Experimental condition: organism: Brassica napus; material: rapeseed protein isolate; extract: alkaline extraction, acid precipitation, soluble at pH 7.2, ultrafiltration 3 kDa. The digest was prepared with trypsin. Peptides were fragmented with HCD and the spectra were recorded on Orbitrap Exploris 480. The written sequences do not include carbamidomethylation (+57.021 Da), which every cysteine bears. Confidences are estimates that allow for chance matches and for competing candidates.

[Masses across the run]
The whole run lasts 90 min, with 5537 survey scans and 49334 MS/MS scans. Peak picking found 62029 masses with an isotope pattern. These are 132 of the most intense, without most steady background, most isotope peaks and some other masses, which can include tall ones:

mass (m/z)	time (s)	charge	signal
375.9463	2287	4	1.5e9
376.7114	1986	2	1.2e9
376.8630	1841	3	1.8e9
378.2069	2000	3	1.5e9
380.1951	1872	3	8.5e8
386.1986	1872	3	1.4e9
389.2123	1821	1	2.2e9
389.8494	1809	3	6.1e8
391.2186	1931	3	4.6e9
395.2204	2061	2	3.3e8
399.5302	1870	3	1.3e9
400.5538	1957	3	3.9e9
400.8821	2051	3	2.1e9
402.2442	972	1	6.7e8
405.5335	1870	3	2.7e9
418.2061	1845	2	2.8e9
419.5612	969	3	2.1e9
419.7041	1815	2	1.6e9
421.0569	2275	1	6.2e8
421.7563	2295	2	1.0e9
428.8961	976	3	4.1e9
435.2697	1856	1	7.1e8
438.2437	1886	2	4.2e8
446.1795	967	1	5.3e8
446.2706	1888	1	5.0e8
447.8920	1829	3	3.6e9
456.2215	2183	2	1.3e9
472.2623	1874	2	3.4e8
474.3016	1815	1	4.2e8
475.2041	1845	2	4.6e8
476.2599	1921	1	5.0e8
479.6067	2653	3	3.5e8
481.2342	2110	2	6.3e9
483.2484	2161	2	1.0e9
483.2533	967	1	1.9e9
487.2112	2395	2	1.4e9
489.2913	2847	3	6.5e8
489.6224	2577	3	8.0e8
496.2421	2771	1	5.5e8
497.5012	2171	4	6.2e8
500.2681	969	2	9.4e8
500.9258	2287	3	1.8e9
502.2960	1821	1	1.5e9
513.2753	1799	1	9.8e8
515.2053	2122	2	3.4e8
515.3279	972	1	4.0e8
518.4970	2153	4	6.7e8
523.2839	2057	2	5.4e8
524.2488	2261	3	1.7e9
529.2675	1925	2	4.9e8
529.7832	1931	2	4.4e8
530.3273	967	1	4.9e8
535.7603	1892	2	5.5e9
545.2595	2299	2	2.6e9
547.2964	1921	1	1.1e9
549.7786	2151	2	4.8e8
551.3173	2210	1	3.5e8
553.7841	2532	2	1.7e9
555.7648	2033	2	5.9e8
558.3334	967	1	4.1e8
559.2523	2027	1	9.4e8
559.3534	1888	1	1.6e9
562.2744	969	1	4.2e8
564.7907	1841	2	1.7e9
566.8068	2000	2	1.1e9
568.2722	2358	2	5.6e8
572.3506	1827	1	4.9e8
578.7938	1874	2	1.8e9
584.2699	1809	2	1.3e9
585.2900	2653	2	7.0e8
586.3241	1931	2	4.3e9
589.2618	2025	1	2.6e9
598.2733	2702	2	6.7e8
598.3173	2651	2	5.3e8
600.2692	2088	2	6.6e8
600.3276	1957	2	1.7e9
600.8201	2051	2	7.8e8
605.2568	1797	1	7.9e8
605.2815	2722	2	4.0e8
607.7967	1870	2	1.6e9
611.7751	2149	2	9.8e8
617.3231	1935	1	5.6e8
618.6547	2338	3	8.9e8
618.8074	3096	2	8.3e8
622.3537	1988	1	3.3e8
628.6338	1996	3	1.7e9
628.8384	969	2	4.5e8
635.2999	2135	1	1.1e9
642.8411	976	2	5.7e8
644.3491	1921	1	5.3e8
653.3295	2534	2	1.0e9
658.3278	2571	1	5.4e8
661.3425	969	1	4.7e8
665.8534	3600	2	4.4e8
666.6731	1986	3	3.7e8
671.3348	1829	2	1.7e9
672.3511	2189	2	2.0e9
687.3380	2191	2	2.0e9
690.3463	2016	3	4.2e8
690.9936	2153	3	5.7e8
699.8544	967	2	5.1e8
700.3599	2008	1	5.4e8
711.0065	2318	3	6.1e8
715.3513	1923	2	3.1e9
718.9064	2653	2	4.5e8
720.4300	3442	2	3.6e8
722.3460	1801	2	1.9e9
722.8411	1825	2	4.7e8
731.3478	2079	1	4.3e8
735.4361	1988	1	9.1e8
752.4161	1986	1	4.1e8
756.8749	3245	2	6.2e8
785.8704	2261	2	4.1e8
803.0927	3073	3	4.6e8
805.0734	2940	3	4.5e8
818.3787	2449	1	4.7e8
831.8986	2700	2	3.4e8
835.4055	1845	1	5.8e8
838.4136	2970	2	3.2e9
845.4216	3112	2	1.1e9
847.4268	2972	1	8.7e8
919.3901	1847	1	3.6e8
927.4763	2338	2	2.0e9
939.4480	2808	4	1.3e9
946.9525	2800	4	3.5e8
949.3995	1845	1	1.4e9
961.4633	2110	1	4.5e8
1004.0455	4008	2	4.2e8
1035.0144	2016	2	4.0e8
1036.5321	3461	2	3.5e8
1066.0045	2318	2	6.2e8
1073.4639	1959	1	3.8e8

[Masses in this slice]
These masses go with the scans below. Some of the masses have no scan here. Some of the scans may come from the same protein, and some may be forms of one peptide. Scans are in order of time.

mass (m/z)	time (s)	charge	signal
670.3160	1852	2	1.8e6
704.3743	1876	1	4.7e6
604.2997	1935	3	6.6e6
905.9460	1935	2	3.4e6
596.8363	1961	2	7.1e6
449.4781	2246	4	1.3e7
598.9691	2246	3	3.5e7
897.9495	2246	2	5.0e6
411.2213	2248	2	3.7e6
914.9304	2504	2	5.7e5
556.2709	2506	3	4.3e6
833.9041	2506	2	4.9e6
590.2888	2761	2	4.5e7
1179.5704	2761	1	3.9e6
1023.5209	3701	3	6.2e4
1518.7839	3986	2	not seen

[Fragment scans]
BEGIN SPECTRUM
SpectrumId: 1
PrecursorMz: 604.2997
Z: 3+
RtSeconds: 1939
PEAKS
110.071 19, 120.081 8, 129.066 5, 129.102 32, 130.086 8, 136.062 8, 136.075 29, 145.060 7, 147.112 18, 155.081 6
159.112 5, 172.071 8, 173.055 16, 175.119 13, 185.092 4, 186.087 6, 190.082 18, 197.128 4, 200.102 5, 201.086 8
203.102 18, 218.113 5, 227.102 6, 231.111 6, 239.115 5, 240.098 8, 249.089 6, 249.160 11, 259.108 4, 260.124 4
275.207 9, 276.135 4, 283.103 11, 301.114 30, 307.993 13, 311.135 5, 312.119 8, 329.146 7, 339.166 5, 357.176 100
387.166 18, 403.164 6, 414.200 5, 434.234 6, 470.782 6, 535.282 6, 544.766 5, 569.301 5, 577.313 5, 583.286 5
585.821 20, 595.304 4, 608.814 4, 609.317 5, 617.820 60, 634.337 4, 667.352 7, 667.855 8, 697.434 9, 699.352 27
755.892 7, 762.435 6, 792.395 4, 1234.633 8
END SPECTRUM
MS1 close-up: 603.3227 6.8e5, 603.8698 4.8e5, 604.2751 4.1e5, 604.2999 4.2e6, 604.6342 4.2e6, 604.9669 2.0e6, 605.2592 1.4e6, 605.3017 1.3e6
Annotation: 147.112 (y1); 275.207 (y2); 634.337 (y5); 762.435 (y6); 1234.633 (y10); 617.820 (y10^2); 699.352 (y11^2); 755.892 (y12^2); 173.055 (b2); 301.114 (b3); 414.200 (b4); 129.102 (y1-H2O); 130.086 (y1-NH3); 585.821 (y10-CH4SO^2); 608.814 (y10-H2O^2); 667.352 (y11-CH4SO^2); 283.103 (b3-H2O); 145.060 (a2); 136.075 (Y immonium); 609.317 (y10-H2O^2 iso1); 667.855 (y11-CH4SO^2 iso1)
Peptide call: DGQLYPEM[+15.9949]VKETEKK
Match confidence: very high, 99%

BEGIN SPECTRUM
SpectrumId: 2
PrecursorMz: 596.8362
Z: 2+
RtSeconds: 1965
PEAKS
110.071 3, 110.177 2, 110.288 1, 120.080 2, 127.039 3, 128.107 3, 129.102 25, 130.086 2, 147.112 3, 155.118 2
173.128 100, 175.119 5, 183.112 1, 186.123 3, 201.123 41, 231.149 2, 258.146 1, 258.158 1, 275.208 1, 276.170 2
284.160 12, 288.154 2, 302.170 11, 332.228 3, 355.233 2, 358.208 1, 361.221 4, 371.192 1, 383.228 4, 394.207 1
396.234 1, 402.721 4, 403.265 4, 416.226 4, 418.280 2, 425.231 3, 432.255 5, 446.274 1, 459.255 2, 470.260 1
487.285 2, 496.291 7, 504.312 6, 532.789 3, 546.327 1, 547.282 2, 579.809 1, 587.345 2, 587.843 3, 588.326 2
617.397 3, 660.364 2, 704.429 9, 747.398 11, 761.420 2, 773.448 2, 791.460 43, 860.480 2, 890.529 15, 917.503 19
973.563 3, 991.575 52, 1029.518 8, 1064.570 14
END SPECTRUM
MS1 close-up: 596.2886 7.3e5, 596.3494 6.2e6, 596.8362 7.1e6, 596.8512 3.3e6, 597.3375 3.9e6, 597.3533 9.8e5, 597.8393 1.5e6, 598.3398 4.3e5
Annotation: 175.119 (y1); 432.255 (y3); 547.282 (y4); 660.364 (y5); 747.398 (y6); 860.480 (y7); 917.503 (y8); 459.255 (y8^2); 1064.570 (y9); 532.789 (y9^2); 276.170 (b2); 446.274 (b4); 761.420 (b7); 258.158 (b2-H2O); 418.280 (a4); 588.326 (prec-NH3^2); 120.080 (F immonium)
Peptide call: KFGISIDKER
Match confidence: very high, 99%
Another precursor seems to contribute: TVTVSSLTAGKK, charge 2, m/z 596.35; its peaks: 147.112 (y1); 201.123 (b2); 275.208 (y2); 302.170 (b3); 332.228 (y3); 403.265 (y4); 504.312 (y5); 617.397 (y6); 704.429 (y7); 791.460 (y8); 890.529 (y9); 991.575 (y10)

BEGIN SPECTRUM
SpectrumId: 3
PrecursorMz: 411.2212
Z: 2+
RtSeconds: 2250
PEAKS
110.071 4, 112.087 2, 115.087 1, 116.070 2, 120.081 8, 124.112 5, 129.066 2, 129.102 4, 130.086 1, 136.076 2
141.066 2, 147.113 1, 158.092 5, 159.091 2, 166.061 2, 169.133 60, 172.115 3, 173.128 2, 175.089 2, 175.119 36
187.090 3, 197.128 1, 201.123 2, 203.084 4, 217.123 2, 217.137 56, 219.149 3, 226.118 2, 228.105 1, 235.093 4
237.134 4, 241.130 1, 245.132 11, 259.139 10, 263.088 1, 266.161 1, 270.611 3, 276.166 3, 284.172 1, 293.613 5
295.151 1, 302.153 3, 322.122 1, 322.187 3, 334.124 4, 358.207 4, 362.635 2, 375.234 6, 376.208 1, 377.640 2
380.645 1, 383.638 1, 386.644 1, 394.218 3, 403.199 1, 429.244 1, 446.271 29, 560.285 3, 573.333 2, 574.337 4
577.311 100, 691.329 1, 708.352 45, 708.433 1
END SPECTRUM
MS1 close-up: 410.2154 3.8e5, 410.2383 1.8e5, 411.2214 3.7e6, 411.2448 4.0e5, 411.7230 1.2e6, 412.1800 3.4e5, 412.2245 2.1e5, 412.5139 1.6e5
Annotation: 175.119 (y1); 276.166 (y2); 375.234 (y3); 446.271 (y4); 577.311 (y5); 708.352 (y6); 245.132 (b2); 158.092 (y1-NH3); 259.139 (y2-NH3); 358.207 (y3-NH3); 429.244 (y4-NH3); 560.285 (y5-NH3); 691.329 (y6-NH3); 217.137 (a2); 173.128 (int(VT-CO)); 175.089 (int(MA-CO)); 201.123 (int(VT)); 203.084 (int(MA)); 235.093 (int(MM-CO)); 263.088 (int(MM)); 302.153 (int(MAV)); 334.124 (int(MMA)); 403.199 (int(MAVT)); 112.087 (R-NH3 immonium)
Peptide call: IMMAVTR
Match confidence: very high, 99%

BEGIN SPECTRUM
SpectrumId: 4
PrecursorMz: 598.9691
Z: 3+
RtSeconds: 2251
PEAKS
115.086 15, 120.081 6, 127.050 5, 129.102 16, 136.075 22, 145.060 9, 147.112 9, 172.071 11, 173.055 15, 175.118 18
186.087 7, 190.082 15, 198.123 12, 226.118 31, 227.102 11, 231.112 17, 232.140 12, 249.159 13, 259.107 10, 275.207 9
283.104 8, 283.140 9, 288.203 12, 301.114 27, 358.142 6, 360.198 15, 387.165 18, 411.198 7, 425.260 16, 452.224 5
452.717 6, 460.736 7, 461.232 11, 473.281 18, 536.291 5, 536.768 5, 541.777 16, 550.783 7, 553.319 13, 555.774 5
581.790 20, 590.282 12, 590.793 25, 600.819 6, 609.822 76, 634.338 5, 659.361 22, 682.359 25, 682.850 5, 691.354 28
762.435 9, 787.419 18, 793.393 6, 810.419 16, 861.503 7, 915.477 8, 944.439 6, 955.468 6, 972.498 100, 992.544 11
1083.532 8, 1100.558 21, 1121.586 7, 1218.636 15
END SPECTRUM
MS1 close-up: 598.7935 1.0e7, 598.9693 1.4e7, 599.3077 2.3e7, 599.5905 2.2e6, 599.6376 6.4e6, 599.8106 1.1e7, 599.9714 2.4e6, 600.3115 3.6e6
Against scan 1, the neutral mass is about 15.99 Da lighter. Recurring here: that scan's b2, b3, y1, y2, y5 and y6. Moved by the same mass, divided by the ion's charge: that scan's y10 to 1218.636, y10^2 to 609.822, y11^2 to 691.354.
Annotation: 147.112 (y1); 275.207 (y2); 634.338 (y5); 762.435 (y6); 861.503 (y7); 992.544 (y8); 1121.586 (y9); 1218.636 (y10); 609.822 (y10^2); 691.354 (y11^2); 173.055 (b2); 301.114 (b3); 129.102 (y1-H2O); 600.819 (y10-H2O^2); 283.104 (b3-H2O); 145.060 (a2); 358.142 (int(PEM)); 136.075 (Y immonium)
Peptide call: DGQLYPEMVKETEKK
Match confidence: very high, 99%

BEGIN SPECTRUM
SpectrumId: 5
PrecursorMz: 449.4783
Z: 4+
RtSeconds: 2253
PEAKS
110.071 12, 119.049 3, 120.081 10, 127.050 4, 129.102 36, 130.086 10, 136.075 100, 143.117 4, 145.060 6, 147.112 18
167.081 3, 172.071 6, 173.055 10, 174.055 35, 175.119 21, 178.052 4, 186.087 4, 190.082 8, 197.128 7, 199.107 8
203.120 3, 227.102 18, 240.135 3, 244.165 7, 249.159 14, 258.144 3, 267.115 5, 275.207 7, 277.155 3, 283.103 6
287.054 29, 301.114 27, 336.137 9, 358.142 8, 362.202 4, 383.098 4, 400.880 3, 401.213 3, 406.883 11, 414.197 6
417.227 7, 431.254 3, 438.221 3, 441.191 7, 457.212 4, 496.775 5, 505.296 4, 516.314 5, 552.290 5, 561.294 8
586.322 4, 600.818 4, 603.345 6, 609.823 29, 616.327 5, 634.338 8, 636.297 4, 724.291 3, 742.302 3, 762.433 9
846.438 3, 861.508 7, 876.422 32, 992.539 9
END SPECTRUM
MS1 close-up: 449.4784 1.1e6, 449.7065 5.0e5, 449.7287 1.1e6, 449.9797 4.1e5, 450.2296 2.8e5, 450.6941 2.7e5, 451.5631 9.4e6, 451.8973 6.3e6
Same neutral mass as scan 4, at another charge and at about the same time. The peaks in common include that scan's b3, y1, y2, y5, y6, y7, y8 and y10^2.
Annotation: 147.112 (y1); 275.207 (y2); 505.296 (y4); 634.338 (y5); 762.433 (y6); 861.508 (y7); 431.254 (y7^2); 992.539 (y8); 496.775 (y8^2); 561.294 (y9^2); 609.823 (y10^2); 406.883 (y10^3); 173.055 (b2); 301.114 (b3); 414.197 (b4); 129.102 (y1-H2O); 130.086 (y1-NH3); 616.327 (y5-H2O); 552.290 (y9-H2O^2); 600.818 (y10-H2O^2); 283.103 (b3-H2O); 145.060 (a2); 186.087 (int(GQ)); 199.107 (int(PE-CO)); 227.102 (int(PE)); 240.135 (int(KE-H2O)); 249.159 (int(LY-CO)); 258.144 (int(KE)); 277.155 (int(LY)); 358.142 (int(PEM)); 457.212 (int(PEMV)); 136.075 (Y immonium)
Peptide call: DGQLYPEMVKETEKK
Match confidence: very high, 99%

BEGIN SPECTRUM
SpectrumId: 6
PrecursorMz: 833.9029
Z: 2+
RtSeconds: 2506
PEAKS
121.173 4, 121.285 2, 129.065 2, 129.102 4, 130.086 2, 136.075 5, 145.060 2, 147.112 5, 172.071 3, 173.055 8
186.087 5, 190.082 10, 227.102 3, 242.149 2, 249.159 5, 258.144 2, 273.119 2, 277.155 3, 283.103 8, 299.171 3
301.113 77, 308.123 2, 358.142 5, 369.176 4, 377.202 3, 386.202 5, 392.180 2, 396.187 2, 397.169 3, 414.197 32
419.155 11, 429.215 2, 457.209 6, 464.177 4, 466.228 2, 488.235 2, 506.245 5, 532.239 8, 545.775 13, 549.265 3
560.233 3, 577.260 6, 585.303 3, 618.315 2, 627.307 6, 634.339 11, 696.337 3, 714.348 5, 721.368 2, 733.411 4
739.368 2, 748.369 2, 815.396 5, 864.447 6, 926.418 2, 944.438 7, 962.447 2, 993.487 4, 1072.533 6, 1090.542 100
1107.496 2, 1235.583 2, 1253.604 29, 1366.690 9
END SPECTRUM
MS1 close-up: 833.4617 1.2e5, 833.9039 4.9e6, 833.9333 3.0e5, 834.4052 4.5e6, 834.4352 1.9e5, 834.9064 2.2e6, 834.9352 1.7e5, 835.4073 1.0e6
Compared with scan 5, the neutral mass is about 128.09 Da lighter. Recurring here: scan 5's b2, b3, b4 and y1. Shifted by that mass: that scan's y4 to 377.202 (y3 here), y5 to 506.245 (y4 here), y6 to 634.339 (y5 here), y7 to 733.411 (y6 here), y8 to 864.447 (y7 here).
Annotation: 147.112 (y1); 377.202 (y3); 506.245 (y4); 634.339 (y5); 733.411 (y6); 864.447 (y7); 993.487 (y8); 1090.542 (y9); 545.775 (y9^2); 1253.604 (y10); 627.307 (y10^2); 1366.690 (y11); 173.055 (b2); 301.113 (b3); 414.197 (b4); 577.260 (b5); 129.102 (y1-H2O); 130.086 (y1-NH3); 258.144 (y2-H2O); 488.235 (y4-H2O); 1072.533 (y9-H2O); 739.368 (y12-NH3^2); 283.103 (b3-H2O); 396.187 (b4-H2O); 397.169 (b4-NH3); 560.233 (b5-NH3); 145.060 (a2); 273.119 (a3); 386.202 (a4); 549.265 (a5); 186.087 (int(GQ)); 227.102 (int(PE)); 242.149 (int(QL)); 249.159 (int(LY-CO)); 277.155 (int(LY)); 299.171 (int(GQL)); 358.142 (int(PEM)); 457.209 (int(PEMV)); 585.303 (int(PEMVK)); 714.348 (int(PEMVKE)); 136.075 (Y immonium)
Peptide call: DGQLYPEMVKETEK
Match confidence: very high, 99%

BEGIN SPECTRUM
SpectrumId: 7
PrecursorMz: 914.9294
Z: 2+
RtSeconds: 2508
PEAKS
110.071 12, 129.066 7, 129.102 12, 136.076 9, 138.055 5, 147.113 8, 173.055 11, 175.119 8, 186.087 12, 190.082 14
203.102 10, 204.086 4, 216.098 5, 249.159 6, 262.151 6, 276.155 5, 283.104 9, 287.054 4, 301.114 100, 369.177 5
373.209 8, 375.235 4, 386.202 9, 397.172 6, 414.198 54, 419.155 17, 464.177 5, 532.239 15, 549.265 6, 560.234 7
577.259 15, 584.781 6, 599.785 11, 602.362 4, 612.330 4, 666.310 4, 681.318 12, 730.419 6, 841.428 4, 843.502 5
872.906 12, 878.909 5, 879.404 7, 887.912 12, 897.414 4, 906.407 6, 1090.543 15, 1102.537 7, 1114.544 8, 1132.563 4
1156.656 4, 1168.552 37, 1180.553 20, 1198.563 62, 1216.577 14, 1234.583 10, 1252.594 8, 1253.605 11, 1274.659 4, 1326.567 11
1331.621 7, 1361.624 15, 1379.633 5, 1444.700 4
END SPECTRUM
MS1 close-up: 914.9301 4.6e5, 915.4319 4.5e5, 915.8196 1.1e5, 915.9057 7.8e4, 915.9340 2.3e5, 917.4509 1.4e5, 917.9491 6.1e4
Annotation: 147.113 (y1); 276.155 (y2); 1252.594 (y9); 173.055 (b2); 301.114 (b3); 414.198 (b4); 577.259 (b5); 129.102 (y1-H2O); 1234.583 (y9-H2O); 283.104 (b3-H2O); 397.172 (b4-NH3); 560.234 (b5-NH3); 386.202 (a4); 549.265 (a5); 906.407 (prec-NH3^2); 136.076 (Y immonium); 1253.605 (y9 iso1)
Peptide call: DGQLYPEMVK[+162.0528]ETEK
Match confidence: very low, 30%
Competing matches: anything else - moderate, 70%

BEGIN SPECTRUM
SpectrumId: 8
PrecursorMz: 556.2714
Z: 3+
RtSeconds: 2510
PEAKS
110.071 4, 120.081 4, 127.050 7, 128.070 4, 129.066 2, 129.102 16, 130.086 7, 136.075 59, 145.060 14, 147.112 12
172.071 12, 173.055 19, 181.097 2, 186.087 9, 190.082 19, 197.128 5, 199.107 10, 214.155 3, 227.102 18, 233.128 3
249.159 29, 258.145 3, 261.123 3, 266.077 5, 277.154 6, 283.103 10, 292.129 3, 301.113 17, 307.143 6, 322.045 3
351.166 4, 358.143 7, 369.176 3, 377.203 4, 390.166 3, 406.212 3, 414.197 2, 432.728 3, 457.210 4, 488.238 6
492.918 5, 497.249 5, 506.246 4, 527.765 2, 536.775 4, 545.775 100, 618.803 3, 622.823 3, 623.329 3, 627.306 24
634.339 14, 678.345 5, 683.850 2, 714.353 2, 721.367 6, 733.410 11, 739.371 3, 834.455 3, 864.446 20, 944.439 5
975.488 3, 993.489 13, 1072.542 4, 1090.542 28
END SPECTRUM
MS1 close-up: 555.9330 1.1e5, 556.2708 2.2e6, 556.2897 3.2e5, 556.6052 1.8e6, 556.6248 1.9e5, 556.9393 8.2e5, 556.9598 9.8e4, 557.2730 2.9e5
The same neutral mass as scan 6, at another charge and at about the same time. Recurring here: scan 6's y4, y5, y6, y7, y8, y9, y9^2 and y10^2.
Annotation: 147.112 (y1); 377.203 (y3); 506.246 (y4); 634.339 (y5); 733.410 (y6); 864.446 (y7); 432.728 (y7^2); 993.489 (y8); 497.249 (y8^2); 1090.542 (y9); 545.775 (y9^2); 627.306 (y10^2); 683.850 (y11^2); 173.055 (b2); 301.113 (b3); 414.197 (b4); 129.102 (y1-H2O); 130.086 (y1-NH3); 258.145 (y2-H2O); 488.238 (y4-H2O); 975.488 (y8-H2O); 536.775 (y9-H2O^2); 739.371 (y12-NH3^2); 283.103 (b3-H2O); 145.060 (a2); 186.087 (int(GQ)); 199.107 (int(PE-CO)); 227.102 (int(PE)); 233.128 (int(YP-CO)); 249.159 (int(LY-CO)); 261.123 (int(YP)); 277.154 (int(LY)); 358.143 (int(PEM)); 390.166 (int(YPE)); 457.210 (int(PEMV)); 136.075 (Y immonium)
Peptide call: DGQLYPEMVKETEK
Match confidence: very high, 99%

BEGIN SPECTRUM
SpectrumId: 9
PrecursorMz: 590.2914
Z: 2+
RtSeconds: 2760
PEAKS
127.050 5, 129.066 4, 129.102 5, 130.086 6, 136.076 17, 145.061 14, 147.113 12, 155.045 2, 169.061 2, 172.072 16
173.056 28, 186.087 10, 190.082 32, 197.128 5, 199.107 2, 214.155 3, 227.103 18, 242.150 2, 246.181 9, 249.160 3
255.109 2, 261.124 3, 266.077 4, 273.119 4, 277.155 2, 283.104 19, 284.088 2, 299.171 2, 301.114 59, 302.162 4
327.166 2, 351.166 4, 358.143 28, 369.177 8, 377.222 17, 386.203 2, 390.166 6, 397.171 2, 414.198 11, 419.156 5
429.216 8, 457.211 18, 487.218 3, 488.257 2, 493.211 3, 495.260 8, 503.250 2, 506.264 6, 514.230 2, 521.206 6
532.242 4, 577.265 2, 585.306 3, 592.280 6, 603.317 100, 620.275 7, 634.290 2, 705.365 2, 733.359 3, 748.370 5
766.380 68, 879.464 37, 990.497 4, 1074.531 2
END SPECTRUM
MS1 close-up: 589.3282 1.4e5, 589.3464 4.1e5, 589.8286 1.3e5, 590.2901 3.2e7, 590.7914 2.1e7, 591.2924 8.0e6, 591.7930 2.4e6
Compared with scan 6, this peptide measures about 487.22 Da lighter. The peaks in common include that scan's b2, b3, b4, b5 and y1. Shifted by that mass, divided by the ion's charge: scan 6's y6 to 246.181 (y2 here), y7 to 377.222 (y3 here), y8 to 506.264 (y4 here), y9 to 603.317 (y5 here), y9^2 to 302.162 (y5^2 here).
Annotation: 147.113 (y1); 246.181 (y2); 377.222 (y3); 506.264 (y4); 603.317 (y5); 302.162 (y5^2); 766.380 (y6); 879.464 (y7); 173.056 (b2); 301.114 (b3); 414.198 (b4); 577.265 (b5); 129.102 (y1-H2O); 130.086 (y1-NH3); 488.257 (y4-H2O); 585.306 (y5-H2O); 748.370 (y6-H2O); 990.497 (y8-NH3); 495.260 (y8-H2O^2); 155.045 (b2-H2O); 283.104 (b3-H2O); 284.088 (b3-NH3); 397.171 (b4-NH3); 145.061 (a2); 273.119 (a3); 386.203 (a4); 186.087 (int(GQ)); 199.107 (int(PE-CO)); 214.155 (int(QL-CO)); 227.103 (int(PE)); 242.150 (int(QL)); 249.160 (int(LY-CO)); 261.124 (int(YP)); 277.155 (int(LY)); 299.171 (int(GQL)); 358.143 (int(PEM)); 390.166 (int(YPE)); 457.211 (int(PEMV)); 503.250 (int(LYPE)); 521.206 (int(YPEM)); 136.076 (Y immonium)
Peptide call: DGQLYPEMVK
Match confidence: very high, 99%

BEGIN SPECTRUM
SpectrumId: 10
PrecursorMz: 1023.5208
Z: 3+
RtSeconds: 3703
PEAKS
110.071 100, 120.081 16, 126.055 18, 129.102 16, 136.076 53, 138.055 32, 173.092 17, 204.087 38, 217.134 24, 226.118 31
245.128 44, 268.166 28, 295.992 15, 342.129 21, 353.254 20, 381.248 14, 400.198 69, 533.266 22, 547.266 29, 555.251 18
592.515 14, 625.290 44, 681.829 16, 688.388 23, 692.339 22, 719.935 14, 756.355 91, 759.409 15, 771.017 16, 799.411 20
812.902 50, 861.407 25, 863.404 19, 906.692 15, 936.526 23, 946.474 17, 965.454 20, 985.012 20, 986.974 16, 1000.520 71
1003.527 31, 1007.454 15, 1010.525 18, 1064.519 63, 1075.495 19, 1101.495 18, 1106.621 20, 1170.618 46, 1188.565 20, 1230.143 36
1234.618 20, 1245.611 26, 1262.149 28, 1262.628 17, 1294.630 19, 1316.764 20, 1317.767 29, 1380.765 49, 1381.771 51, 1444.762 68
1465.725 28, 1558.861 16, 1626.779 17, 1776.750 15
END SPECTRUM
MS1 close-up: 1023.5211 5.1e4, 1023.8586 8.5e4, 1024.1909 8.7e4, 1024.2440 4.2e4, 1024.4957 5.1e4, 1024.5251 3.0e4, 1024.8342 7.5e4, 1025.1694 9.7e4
Annotation: 1064.519 (y9); 1234.618 (y11); 1444.762 (y13); 400.198 (b3); 547.266 (b4); 861.407 (b6); 1075.495 (b8); 1188.565 (b9); 1245.611 (b10); 756.355 (b12^2); 812.902 (b13^2); 946.474 (b16^2); 1000.520 (y9-CH4SO); 1380.765 (y13-CH4SO); 245.128 (b2-H2O); 268.166 (int(PIG)); 381.248 (int(LPIG)); 110.071 (H immonium); 120.081 (F immonium); 136.076 (Y immonium); 1381.771 (y13-CH4SO iso1)
Peptide call: VYHFWQVDLGHELPIGLPNIM[+15.9949]M[+15.9949]AVTR
Match confidence: high, 90%

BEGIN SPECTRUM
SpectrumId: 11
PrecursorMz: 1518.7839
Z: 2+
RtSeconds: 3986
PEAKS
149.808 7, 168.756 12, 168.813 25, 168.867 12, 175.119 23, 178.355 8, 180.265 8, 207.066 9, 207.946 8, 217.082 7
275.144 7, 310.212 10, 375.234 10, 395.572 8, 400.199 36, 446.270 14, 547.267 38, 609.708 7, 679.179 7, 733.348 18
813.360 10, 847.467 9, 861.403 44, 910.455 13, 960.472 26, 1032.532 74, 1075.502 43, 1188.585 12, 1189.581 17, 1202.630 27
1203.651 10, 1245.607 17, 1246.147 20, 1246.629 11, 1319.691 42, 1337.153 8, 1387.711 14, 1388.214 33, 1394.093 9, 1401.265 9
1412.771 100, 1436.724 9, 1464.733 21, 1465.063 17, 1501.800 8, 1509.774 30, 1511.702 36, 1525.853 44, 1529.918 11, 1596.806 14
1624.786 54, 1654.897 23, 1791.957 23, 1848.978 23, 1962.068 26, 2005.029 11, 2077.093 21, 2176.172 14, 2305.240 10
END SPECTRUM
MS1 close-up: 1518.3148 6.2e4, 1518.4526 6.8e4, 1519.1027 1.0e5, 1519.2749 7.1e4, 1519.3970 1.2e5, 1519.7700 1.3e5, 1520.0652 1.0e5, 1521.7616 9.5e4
Compared with scan 10, this peptide measures about 31.99 Da lighter. Shared peaks include that scan's b3, b4, b6, b8, b9 and b10. Moved by the same mass: scan 10's y9 to 1032.532, y11 to 1202.630, y13 to 1412.771.
Annotation: 175.119 (y1); 375.234 (y3); 446.270 (y4); 1032.532 (y9); 1202.630 (y11); 1412.771 (y13); 1525.853 (y14); 1654.897 (y15); 1791.957 (y16); 1848.978 (y17); 1962.068 (y18); 2077.093 (y19); 2176.172 (y20); 1387.711 (y24^2); 400.199 (b3); 547.267 (b4); 733.348 (b5); 861.403 (b6); 960.472 (b7); 1075.502 (b8); 1188.585 (b9); 1245.607 (b10); 1511.702 (b12); 1624.786 (b13); 2005.029 (b17); 1509.774 (prec-H2O^2); 1189.581 (b9 iso1); 1388.214 (y24^2 iso1)
Peptide call: VYHFWQVDLGHELPIGLPNIMMAVTR
Match confidence: very high, 99%

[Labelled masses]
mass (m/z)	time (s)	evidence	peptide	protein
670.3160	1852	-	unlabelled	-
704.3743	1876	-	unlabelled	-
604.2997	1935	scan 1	DGQLYPEM[+15.9949]VKETEKK	BnaC05g03600D protein (A0A078FAS4)
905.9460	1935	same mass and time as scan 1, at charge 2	DGQLYPEM[+15.9949]VKETEKK	BnaC05g03600D protein (A0A078FAS4)
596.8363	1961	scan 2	KFGISIDKER	BnaC05g03600D protein (A0A078FAS4)
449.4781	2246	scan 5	DGQLYPEMVKETEKK	BnaC05g03600D protein (A0A078FAS4)
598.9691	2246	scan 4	DGQLYPEMVKETEKK	BnaC05g03600D protein (A0A078FAS4)
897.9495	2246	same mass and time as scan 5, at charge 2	DGQLYPEMVKETEKK	BnaC05g03600D protein (A0A078FAS4)
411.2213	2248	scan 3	IMMAVTR	BnaC05g03600D protein (A0A078FAS4)
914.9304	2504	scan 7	DGQLYPEMVK[+162.0528]ETEK (only a guess)	BnaC05g03600D protein (A0A078FAS4), if the peptide is right
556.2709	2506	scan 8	DGQLYPEMVKETEK	BnaC05g03600D protein (A0A078FAS4)
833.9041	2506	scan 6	DGQLYPEMVKETEK	BnaC05g03600D protein (A0A078FAS4)
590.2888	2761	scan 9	DGQLYPEMVK	BnaC05g03600D protein (A0A078FAS4)
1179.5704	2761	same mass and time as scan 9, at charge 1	DGQLYPEMVK	BnaC05g03600D protein (A0A078FAS4)
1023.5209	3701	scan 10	VYHFWQVDLGHELPIGLPNIM[+15.9949]M[+15.9949]AVTR	BnaC05g03600D protein (A0A078FAS4)
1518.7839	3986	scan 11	VYHFWQVDLGHELPIGLPNIMMAVTR	BnaC05g03600D protein (A0A078FAS4)

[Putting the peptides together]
- Scans 1, 2, 3, 4, 5, 6, 8, 9, 10 and 11: 6 peptides of BnaC05g03600D protein (BnaC05g03600D, A0A078FAS4). These scans cover residues 148-197 of its 241 residues. Scan 7 may belong here too.